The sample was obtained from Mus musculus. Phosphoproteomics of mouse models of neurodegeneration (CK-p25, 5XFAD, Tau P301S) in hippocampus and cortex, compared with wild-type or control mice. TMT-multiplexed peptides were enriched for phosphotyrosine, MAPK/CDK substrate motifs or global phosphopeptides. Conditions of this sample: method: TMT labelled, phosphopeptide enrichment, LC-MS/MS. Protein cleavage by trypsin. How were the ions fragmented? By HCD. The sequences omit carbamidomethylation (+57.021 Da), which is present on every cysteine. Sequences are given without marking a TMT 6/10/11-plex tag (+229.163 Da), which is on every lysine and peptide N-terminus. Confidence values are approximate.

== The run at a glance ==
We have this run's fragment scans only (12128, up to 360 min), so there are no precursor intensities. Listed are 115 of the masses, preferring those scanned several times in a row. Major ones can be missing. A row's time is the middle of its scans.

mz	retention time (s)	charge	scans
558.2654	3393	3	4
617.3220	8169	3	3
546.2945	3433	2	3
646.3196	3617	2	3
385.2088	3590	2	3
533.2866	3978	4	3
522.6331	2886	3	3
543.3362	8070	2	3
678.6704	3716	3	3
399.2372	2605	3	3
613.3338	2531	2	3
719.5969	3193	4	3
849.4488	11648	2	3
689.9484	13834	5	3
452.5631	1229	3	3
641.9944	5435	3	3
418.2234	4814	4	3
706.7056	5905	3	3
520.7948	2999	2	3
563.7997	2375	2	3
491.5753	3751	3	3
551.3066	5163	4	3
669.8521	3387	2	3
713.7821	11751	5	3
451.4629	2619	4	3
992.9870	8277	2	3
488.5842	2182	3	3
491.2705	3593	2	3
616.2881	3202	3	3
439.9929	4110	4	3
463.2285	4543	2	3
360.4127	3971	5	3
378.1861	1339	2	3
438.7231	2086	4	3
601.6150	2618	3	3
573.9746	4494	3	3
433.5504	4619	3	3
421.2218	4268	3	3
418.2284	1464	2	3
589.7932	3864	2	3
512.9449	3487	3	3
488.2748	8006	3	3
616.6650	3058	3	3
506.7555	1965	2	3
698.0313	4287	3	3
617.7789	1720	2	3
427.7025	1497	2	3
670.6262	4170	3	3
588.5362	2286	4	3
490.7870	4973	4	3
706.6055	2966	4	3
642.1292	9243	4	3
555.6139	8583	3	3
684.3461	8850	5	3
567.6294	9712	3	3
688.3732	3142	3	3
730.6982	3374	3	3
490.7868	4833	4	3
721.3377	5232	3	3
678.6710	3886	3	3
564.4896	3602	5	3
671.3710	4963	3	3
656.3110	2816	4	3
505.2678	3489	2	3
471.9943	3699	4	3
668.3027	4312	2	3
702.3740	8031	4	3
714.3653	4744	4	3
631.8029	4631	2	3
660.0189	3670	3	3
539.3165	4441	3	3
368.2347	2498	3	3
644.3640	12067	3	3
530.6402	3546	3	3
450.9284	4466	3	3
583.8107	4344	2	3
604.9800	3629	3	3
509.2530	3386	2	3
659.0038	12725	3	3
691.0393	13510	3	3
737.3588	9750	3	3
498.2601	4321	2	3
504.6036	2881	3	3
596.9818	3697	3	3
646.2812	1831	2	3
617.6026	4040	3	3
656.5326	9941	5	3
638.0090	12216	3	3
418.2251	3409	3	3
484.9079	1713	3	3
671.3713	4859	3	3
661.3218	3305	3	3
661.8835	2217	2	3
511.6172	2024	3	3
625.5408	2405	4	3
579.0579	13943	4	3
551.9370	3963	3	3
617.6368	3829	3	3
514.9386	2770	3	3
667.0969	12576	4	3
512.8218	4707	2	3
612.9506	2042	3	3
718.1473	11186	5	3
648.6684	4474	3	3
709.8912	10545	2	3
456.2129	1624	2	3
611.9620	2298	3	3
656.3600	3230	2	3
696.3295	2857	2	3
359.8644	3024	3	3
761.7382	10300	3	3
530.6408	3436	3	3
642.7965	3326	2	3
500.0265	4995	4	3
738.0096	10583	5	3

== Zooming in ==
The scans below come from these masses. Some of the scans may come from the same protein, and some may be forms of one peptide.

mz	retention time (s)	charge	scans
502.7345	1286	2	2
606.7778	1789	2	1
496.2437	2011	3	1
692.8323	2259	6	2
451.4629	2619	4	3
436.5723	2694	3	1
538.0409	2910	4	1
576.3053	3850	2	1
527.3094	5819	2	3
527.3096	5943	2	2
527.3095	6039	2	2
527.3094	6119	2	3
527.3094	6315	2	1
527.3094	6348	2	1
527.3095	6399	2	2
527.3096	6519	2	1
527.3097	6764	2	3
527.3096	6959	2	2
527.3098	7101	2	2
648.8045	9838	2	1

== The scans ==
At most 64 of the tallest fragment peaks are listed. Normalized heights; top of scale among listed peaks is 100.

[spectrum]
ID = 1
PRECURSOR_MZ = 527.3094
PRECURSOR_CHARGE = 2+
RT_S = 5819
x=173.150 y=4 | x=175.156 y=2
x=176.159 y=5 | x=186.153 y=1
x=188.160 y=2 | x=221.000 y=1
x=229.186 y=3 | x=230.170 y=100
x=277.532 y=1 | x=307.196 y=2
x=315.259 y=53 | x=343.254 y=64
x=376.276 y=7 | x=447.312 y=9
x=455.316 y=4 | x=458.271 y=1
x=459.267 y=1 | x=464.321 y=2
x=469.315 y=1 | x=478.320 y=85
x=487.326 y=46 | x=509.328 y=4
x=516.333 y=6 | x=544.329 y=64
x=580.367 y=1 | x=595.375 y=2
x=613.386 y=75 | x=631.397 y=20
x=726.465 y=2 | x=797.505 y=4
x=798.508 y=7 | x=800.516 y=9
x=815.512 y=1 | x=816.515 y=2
Potential peptides: unknown

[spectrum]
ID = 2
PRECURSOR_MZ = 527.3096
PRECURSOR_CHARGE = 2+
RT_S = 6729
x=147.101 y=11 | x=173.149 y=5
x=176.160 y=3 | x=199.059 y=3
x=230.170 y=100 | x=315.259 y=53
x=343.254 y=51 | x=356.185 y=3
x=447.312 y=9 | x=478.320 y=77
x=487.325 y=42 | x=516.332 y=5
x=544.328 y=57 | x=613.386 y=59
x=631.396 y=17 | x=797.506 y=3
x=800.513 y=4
Potential peptides:
1) TRHTGPR (25%)
2) another sequence or form (75%)
Protein: Nucleolar protein 12 (Nol12, B7ZCM5), if the peptide is right
Ions assigned: 230.170 [tag ion], 487.325 [b2]

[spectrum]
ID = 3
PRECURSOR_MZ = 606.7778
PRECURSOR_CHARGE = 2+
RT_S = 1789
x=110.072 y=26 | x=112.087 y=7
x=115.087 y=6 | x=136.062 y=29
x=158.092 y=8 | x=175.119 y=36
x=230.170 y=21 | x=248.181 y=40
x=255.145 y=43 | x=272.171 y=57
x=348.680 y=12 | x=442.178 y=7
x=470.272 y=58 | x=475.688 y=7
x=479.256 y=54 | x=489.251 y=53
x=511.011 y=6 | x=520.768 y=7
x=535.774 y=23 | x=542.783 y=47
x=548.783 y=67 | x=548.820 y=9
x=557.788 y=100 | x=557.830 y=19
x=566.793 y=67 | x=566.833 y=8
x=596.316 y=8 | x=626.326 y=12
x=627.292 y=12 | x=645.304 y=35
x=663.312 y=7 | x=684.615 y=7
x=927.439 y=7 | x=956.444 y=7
Potential peptides:
1) GSDSS[+79.9663]PTPR (85%)
2) GSDS[+79.9663]SPTPR (10%)
Protein: Syntaphilin (Snph, Q80U23)
Ions assigned (top candidate): 112.087 [imm R-NH3], 158.092 [y1-NH3], 175.119 [y1], 230.170 [tag ion], 255.145 [y2-NH3], 272.171 [y2], 470.272 [y4], 489.251 [b3], 557.788 [parent-H3PO4++], 626.326 [y6-H3PO4], 645.304 [b5-H3PO4]

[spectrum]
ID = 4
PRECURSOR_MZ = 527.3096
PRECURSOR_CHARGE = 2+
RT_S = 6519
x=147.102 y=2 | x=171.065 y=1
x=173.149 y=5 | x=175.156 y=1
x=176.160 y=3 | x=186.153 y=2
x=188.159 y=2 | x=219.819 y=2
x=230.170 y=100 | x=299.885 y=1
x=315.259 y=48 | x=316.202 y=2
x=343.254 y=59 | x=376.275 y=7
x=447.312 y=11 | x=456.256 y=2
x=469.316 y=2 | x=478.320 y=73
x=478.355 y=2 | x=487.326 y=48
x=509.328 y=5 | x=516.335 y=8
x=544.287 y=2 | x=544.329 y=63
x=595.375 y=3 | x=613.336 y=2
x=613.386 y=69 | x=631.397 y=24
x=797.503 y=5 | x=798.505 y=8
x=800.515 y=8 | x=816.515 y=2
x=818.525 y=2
Potential peptides: no reliable match

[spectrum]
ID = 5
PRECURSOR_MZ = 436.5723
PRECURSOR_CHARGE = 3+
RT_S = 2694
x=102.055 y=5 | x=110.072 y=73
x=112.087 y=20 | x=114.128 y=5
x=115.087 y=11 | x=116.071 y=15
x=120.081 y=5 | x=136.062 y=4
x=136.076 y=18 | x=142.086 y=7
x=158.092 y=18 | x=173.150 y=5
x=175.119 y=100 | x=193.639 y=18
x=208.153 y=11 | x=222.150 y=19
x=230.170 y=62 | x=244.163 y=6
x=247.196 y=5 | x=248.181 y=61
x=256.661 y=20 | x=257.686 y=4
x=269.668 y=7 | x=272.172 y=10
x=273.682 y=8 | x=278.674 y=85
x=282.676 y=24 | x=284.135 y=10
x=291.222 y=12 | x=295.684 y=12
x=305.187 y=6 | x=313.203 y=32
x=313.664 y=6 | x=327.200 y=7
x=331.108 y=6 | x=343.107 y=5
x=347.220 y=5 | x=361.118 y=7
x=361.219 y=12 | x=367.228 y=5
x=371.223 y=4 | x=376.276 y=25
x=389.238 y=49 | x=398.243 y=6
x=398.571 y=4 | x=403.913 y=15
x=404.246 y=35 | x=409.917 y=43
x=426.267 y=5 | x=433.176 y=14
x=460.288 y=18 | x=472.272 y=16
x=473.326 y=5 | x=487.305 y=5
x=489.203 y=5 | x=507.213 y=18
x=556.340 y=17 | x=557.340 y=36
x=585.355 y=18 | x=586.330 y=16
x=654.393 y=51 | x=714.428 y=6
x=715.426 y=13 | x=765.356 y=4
Potential peptides:
1) RTS[+79.9663]PPVSVR (95%)
Protein: Syntaphilin (Snph, Q80U23)
Ions assigned: 112.087 [imm R-NH3], 158.092 [y1-NH3], 175.119 [y1], 193.639 [b1++], 230.170 [tag ion], 244.163 [b2++], 278.674 [b3-H3PO4++], 327.200 [b4-H3PO4++], 361.219 [y3], 403.913 [parent-H3PO4+++], 460.288 [y4], 556.340 [b3-H3PO4], 557.340 [y5], 654.393 [y6]

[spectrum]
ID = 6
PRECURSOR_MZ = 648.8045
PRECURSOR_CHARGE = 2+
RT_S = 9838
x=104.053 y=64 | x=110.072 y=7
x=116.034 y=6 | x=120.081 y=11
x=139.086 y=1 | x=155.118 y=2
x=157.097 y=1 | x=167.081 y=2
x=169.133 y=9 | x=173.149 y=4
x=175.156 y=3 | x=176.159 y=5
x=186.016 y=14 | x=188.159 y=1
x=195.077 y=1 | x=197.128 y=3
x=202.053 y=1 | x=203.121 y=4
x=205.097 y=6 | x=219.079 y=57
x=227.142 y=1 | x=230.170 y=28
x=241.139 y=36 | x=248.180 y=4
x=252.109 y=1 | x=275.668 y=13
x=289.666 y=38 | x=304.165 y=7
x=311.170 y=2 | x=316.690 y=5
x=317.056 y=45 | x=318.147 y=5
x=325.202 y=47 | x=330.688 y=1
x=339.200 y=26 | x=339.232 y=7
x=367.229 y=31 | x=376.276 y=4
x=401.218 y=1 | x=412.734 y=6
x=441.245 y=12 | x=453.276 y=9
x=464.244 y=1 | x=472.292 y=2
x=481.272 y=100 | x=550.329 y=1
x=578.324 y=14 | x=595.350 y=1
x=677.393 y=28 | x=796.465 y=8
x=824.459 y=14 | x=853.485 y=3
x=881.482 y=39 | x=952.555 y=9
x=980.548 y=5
Potential peptides:
1) HNPVFGVMS[+79.9663] (99%)
Protein: Actin-related protein 3 (Actr3, Q99JY9) (or a close relative)
Ions assigned: 104.053 [imm M], 110.072 [imm H], 120.081 [imm F], 157.097 [internal GV], 169.133 [internal PV-CO], 186.016 [y1], 197.128 [internal PV], 205.097 [internal FG], 219.079 [y2-H3PO4], 230.170 [tag ion], 304.165 [internal VFG], 311.170 [internal NPV], 317.056 [y2], 318.147 [y3-H3PO4], 330.688 [b4-NH3++], 339.200 [b4++], 339.232 [a1], 367.229 [b1], 401.218 [internal PVFG], 412.734 [b5++], 441.245 [b6++], 453.276 [a2], 464.244 [b2-NH3], 481.272 [b2], 550.329 [a3], 578.324 [b3], 677.393 [b4], 796.465 [a5], 824.459 [b5], 853.485 [a6], 881.482 [b6], 952.555 [a7], 980.548 [b7]

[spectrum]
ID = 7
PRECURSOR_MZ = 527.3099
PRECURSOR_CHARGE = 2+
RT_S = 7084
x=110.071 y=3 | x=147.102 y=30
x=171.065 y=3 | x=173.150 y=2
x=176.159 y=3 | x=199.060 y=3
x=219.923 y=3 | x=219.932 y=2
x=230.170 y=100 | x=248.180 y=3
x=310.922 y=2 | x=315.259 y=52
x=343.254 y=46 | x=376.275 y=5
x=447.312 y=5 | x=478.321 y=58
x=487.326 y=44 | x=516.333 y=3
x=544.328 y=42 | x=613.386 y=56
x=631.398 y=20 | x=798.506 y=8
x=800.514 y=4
Potential peptides: not identified

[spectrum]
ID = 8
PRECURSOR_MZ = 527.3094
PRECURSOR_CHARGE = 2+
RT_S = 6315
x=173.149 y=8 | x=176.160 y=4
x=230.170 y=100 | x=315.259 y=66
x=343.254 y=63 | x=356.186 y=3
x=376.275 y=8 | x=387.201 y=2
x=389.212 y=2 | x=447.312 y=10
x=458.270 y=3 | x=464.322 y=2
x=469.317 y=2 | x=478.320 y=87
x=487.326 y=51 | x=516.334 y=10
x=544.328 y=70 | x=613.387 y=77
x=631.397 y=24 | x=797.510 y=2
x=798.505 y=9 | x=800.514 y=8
Potential peptides: unknown

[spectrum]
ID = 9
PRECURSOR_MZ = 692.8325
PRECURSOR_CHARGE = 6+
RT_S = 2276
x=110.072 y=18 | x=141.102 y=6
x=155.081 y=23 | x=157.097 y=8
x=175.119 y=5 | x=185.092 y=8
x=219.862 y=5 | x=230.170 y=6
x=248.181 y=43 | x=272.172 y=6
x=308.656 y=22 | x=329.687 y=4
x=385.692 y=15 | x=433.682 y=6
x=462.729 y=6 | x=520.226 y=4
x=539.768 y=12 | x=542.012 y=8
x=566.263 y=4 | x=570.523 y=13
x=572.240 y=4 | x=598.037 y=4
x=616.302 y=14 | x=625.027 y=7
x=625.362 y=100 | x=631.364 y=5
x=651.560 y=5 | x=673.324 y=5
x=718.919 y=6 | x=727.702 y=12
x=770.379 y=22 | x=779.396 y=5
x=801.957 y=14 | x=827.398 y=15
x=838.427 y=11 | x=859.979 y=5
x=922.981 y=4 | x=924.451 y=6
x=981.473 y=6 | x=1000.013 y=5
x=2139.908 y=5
Potential peptides: no peptide assigned

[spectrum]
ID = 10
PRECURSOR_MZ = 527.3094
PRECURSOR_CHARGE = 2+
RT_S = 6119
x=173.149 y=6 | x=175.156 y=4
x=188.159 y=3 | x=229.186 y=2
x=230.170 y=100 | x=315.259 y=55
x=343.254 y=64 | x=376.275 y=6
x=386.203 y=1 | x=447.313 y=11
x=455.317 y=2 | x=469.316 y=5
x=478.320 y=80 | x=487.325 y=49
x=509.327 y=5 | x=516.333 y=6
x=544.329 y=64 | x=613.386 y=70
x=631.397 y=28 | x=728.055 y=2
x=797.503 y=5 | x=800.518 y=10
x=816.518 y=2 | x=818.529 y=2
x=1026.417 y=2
Potential peptides: unassigned

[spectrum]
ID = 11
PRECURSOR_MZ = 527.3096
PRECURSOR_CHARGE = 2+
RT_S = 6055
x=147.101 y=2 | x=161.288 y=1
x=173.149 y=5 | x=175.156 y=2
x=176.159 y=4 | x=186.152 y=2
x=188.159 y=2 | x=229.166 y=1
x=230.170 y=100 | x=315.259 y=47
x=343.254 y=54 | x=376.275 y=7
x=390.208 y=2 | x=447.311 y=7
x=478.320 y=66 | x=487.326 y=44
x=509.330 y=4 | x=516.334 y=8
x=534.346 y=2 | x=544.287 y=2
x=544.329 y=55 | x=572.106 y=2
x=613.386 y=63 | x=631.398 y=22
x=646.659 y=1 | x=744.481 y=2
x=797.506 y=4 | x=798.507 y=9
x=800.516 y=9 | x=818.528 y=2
Potential peptides: unknown

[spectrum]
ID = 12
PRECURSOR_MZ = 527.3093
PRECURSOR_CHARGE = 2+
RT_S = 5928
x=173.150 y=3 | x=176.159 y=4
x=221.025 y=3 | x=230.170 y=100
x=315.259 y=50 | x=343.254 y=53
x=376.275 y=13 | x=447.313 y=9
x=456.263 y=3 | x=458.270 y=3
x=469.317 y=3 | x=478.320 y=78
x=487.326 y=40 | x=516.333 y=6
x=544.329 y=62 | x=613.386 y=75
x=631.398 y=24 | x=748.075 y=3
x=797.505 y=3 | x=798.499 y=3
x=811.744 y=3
Potential peptides: no reliable match

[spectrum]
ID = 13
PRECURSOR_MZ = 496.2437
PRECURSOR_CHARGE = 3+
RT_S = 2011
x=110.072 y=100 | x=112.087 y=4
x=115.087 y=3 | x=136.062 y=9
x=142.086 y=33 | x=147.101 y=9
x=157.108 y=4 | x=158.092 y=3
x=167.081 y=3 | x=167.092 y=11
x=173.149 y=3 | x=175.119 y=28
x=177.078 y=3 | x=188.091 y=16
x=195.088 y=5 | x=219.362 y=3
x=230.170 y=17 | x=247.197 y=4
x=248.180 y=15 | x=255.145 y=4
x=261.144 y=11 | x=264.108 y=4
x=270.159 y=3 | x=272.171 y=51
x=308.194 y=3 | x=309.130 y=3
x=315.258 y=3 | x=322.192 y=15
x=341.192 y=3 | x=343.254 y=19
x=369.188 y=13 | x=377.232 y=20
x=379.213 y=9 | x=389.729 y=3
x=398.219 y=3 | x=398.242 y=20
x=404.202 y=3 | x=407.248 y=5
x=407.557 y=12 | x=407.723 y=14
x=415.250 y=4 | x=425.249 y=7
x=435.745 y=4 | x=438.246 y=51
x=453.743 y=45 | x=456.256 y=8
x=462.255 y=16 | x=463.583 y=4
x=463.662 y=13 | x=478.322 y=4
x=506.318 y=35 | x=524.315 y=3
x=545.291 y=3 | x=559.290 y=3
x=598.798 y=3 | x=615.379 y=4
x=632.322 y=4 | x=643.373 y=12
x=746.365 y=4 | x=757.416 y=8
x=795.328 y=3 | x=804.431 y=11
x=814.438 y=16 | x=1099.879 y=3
Potential peptides:
1) LYHNGHPS[+79.9663]PR (99%)
Protein: Transmembrane protein 240 (Tmem240, B2RWJ3)
Ions assigned: 110.072 [imm H], 112.087 [imm R-NH3], 157.108 [y1-H2O], 158.092 [y1-NH3], 167.092 [internal GH-CO], 175.119 [y1], 195.088 [internal GH], 230.170 [tag ion], 255.145 [y2-NH3], 272.171 [y2], 309.130 [internal HNG], 315.258 [a1], 322.192 [b3++], 341.192 [y3-H3PO4], 343.254 [b1], 379.213 [b4++], 407.723 [b5++], 438.246 [y4-H3PO4], 463.583 [parent-H3PO4+++], 478.322 [a2], 506.318 [b2], 559.290 [b8-H3PO4++], 615.379 [a3], 632.322 [y6-H3PO4], 643.373 [b3], 746.365 [y7-H3PO4], 757.416 [b4], 814.438 [b5]

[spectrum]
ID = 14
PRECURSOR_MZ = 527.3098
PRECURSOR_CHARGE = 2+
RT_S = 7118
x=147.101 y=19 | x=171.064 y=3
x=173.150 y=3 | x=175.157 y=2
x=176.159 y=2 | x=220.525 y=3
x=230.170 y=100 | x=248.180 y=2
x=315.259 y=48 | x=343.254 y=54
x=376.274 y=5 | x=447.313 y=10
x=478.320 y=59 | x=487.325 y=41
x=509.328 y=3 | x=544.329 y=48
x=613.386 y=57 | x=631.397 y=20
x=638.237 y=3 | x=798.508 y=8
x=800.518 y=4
Potential peptides: no peptide assigned

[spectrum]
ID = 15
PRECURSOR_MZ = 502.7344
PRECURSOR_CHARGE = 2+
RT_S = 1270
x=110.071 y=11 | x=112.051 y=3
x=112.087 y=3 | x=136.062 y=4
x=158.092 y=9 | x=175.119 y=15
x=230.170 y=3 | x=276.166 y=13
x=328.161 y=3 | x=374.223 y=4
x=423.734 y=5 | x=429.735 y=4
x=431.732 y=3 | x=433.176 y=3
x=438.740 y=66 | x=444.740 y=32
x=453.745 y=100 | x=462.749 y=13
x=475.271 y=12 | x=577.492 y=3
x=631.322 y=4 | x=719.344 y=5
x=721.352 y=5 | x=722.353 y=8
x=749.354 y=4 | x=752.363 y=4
Potential peptides:
1) GSTSS[+79.9663]TR (65%)
2) GSTS[+79.9663]STR (25%)
Protein: Tyrosine-protein phosphatase non-receptor type substrate 1 (Sirpa, P97797)
Ions assigned (top candidate): 112.087 [imm R-NH3], 158.092 [y1-NH3], 175.119 [y1], 230.170 [tag ion], 276.166 [y2], 374.223 [b2], 453.745 [parent-H3PO4++], 475.271 [b3], 631.322 [b5-H3PO4]

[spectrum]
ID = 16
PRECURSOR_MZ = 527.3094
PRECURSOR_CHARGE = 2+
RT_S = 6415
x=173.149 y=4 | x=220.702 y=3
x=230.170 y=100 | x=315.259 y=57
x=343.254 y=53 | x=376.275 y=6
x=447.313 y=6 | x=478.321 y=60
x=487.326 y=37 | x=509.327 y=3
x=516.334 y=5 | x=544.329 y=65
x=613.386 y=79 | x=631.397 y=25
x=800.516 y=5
Potential peptides:
1) TRHTGPR (35%)
2) another sequence or form (65%)
Protein: Nucleolar protein 12 (Nol12, B7ZCM5), if the peptide is right
Ions assigned: 230.170 [tag ion], 487.326 [b2]

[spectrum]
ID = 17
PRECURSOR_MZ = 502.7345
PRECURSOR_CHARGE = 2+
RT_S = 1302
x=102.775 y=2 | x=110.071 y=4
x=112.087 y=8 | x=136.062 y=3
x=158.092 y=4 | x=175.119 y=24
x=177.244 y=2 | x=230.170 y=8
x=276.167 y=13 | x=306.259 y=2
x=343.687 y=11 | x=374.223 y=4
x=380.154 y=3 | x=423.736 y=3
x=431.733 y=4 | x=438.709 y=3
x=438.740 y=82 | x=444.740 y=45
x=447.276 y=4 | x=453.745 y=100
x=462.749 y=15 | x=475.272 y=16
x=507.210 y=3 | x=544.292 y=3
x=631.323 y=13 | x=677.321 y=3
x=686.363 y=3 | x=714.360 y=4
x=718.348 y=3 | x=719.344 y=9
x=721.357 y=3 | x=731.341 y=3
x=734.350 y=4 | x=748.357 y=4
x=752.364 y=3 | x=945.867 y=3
Potential peptides:
1) GSTSS[+79.9663]TR (65%)
2) GSTS[+79.9663]STR (25%)
Protein: Tyrosine-protein phosphatase non-receptor type substrate 1 (Sirpa, P97797)
Ions assigned (top candidate): 112.087 [imm R-NH3], 158.092 [y1-NH3], 175.119 [y1], 230.170 [tag ion], 276.167 [y2], 374.223 [b2], 447.276 [a3], 453.745 [parent-H3PO4++], 475.272 [b3], 544.292 [b4-H2O], 631.323 [b5-H3PO4]

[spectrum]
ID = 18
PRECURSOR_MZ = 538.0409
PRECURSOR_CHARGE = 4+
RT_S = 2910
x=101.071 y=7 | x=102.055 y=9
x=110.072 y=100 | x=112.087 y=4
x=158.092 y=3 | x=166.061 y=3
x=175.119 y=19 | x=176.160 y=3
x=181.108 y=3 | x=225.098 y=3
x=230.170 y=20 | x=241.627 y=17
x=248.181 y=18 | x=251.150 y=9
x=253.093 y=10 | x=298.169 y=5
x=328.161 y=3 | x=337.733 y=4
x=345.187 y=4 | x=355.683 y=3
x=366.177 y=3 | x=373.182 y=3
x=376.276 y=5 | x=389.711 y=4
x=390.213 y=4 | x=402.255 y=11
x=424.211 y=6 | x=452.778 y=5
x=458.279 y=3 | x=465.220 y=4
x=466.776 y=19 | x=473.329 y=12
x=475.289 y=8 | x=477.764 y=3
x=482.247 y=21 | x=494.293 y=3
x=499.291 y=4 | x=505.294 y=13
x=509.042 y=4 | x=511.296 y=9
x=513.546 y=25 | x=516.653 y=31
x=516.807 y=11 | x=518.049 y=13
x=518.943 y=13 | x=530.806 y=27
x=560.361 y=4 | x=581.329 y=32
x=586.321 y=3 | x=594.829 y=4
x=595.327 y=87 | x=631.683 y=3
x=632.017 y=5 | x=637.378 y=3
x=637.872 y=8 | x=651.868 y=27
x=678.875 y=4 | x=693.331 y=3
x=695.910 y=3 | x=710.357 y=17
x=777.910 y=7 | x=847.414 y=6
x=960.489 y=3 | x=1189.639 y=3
Potential peptides:
1) SKEEQELHDIHS[-18.0106]TR (70%)
2) SKEEQELHDIHST[-18.0106]R (20%)
Protein: Neuronal membrane glycoprotein M6-a (Gpm6a, P35802)
Ions assigned (top candidate): 101.071 [imm Q], 102.055 [imm E], 110.072 [imm H], 112.087 [imm R-NH3], 158.092 [y1-NH3], 175.119 [y1], 225.098 [internal HD-CO], 230.170 [tag ion], 241.627 [y4++], 251.150 [internal LH], 253.093 [internal HD], 298.169 [y5++], 328.161 [y3-NH3], 337.733 [b2++], 345.187 [y3], 355.683 [y6++], 366.177 [internal LHD], 402.255 [b3++], 424.211 [y7++], 465.220 [y4-NH3], 466.776 [b4++], 482.247 [y4], 518.943 [b9+++], 530.806 [b5++], 586.321 [b6-H2O++], 595.327 [y5], 651.868 [b7++], 693.331 [y6-NH3], 710.357 [y6], 777.910 [b9++], 847.414 [y7], 1189.639 [b6]

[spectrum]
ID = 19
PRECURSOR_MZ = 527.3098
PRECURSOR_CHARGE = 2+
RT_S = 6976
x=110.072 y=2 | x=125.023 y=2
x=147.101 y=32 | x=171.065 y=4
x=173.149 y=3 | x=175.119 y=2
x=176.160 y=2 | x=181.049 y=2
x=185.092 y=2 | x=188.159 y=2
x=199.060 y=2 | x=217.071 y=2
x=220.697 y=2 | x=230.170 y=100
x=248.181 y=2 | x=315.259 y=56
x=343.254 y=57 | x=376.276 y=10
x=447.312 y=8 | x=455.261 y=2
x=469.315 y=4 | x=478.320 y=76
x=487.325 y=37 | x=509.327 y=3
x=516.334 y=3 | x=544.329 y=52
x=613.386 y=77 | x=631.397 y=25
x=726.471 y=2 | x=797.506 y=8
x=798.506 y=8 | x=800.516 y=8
Potential peptides: unassigned

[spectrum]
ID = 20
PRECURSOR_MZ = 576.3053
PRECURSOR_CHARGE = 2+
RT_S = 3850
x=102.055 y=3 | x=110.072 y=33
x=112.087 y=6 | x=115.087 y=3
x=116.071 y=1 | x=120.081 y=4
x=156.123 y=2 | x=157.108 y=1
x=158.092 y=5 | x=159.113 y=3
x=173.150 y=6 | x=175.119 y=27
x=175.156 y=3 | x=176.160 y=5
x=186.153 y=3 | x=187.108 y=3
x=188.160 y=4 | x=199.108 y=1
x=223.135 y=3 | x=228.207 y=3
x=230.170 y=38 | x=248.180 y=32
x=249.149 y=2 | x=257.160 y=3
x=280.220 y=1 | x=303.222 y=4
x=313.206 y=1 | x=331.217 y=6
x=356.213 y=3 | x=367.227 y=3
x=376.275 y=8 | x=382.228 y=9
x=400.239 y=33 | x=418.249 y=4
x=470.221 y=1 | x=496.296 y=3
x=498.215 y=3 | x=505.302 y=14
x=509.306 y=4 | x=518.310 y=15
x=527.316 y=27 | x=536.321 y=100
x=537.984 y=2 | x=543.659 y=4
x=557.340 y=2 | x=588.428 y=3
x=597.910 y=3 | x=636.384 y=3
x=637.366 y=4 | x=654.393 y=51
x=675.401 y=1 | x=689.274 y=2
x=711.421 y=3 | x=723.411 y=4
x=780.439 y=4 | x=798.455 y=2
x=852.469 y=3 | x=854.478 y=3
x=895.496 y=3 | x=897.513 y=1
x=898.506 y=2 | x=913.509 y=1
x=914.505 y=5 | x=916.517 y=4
Against scan 5, this peptide measures about 156.10 Da lighter. Shared peaks include that scan's y1, y5 and y6.
Potential peptides:
1) TS[+79.9663]PPVSVR (99%)
Protein: Syntaphilin (Snph, Q80U23)
Ions assigned: 112.087 [imm R-NH3], 157.108 [y1-H2O], 158.092 [y1-NH3], 175.119 [y1], 230.170 [tag ion], 257.160 [y2-NH3], 303.222 [a1], 331.217 [b1], 400.239 [b2-H3PO4], 470.221 [a2], 498.215 [b2], 527.316 [parent-H3PO4++], 557.340 [y5], 636.384 [y6-H2O], 637.366 [y6-NH3], 654.393 [y6], 723.411 [y7-H3PO4], 780.439 [b6-H3PO4]

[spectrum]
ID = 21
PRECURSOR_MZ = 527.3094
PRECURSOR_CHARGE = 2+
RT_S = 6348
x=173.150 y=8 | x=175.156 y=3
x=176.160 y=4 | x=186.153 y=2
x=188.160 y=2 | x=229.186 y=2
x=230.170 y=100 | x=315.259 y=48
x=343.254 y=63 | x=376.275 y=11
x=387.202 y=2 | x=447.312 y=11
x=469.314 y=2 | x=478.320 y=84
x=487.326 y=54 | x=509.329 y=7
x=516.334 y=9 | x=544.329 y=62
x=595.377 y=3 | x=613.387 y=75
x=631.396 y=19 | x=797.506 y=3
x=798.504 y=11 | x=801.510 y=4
Potential peptides: unassigned

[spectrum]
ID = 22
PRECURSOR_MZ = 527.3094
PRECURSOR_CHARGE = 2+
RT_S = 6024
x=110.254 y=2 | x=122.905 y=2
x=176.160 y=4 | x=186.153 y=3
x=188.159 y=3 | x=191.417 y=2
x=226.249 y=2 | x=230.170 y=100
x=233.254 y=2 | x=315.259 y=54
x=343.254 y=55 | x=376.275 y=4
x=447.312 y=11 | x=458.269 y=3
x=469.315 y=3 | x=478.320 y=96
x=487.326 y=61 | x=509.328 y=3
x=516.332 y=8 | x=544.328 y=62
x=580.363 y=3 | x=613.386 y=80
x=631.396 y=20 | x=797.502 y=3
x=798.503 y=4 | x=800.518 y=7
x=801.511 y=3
Potential peptides: unknown

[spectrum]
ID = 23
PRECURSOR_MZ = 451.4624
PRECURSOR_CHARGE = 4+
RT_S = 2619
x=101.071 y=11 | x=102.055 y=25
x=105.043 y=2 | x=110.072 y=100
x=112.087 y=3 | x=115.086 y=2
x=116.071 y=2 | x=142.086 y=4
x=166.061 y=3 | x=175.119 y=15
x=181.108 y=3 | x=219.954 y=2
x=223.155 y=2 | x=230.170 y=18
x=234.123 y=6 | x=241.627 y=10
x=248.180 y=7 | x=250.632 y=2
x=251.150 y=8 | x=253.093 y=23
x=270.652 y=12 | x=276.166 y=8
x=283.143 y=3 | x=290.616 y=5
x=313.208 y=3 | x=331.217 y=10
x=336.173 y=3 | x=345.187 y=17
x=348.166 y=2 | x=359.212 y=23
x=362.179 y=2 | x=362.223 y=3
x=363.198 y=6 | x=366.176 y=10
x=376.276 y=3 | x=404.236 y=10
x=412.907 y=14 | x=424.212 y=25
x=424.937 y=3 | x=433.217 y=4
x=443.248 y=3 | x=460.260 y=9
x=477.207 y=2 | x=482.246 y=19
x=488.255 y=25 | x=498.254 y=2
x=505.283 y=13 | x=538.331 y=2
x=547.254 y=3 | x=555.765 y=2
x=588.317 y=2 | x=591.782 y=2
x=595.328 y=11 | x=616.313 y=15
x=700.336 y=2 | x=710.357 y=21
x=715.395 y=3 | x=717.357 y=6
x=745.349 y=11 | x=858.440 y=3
Potential peptides:
1) EEQELHDIHS[+79.9663]TR (95%)
Protein: Neuronal membrane glycoprotein M6-a (Gpm6a, P35802)
Ions assigned: 101.071 [imm Q], 102.055 [imm E], 110.072 [imm H], 112.087 [imm R-NH3], 175.119 [y1], 223.155 [internal LH-CO], 230.170 [tag ion], 241.627 [y4-H3PO4++], 251.150 [internal LH], 253.093 [internal HD], 276.166 [y2], 290.616 [y4++], 331.217 [a1], 345.187 [y3-H3PO4], 359.212 [b1], 366.176 [internal LHD], 424.212 [y7-H3PO4++], 460.260 [a2], 482.246 [y4-H3PO4], 488.255 [b2], 498.254 [b6++], 547.254 [b7-NH3++], 555.765 [b7++], 588.317 [a3], 595.328 [y5-H3PO4], 616.313 [b3], 710.357 [y6-H3PO4], 717.357 [a4], 745.349 [b4], 858.440 [b5]

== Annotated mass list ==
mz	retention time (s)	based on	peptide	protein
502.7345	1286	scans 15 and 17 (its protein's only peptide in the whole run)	GSTSS[+79.9663]TR (site uncertain)	Sirpa (rests on one peptide)
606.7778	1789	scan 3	GSDSS[+79.9663]PTPR (site uncertain)	Snph
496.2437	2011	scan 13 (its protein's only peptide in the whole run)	LYHNGHPS[+79.9663]PR	Tmem240 (rests on one peptide)
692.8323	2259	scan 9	no label	-
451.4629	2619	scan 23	EEQELHDIHS[+79.9663]TR	Gpm6a
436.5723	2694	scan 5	RTS[+79.9663]PPVSVR	Snph
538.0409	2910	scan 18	SKEEQELHDIHS[-18.0106]TR (site uncertain)	Gpm6a
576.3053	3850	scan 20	TS[+79.9663]PPVSVR	Snph
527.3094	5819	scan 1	no label	-
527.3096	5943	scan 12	no label	-
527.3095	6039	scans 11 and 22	no label	-
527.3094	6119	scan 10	no label	-
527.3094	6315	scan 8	no label	-
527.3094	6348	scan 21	no label	-
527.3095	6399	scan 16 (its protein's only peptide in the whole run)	TRHTGPR (only a guess)	Nol12, if the peptide is right (rests on one peptide)
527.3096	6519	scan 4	no label	-
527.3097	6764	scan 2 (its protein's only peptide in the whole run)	TRHTGPR (only a guess)	Nol12, if the peptide is right (rests on one peptide)
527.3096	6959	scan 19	no label	-
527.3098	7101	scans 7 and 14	no label	-
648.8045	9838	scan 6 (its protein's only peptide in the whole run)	HNPVFGVMS[+79.9663]	Actr3 (or a close relative) (rests on one peptide)

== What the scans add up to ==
- Scans 3, 5 and 20: 3 peptides of Syntaphilin (Snph, Q80U23). These scans cover residues 18-26 and 45-53 of its 495 residues.
- Scans 18 and 23: 2 peptides of Neuronal membrane glycoprotein M6-a (Gpm6a, P35802). These scans cover residues 256-269 of its 278 residues.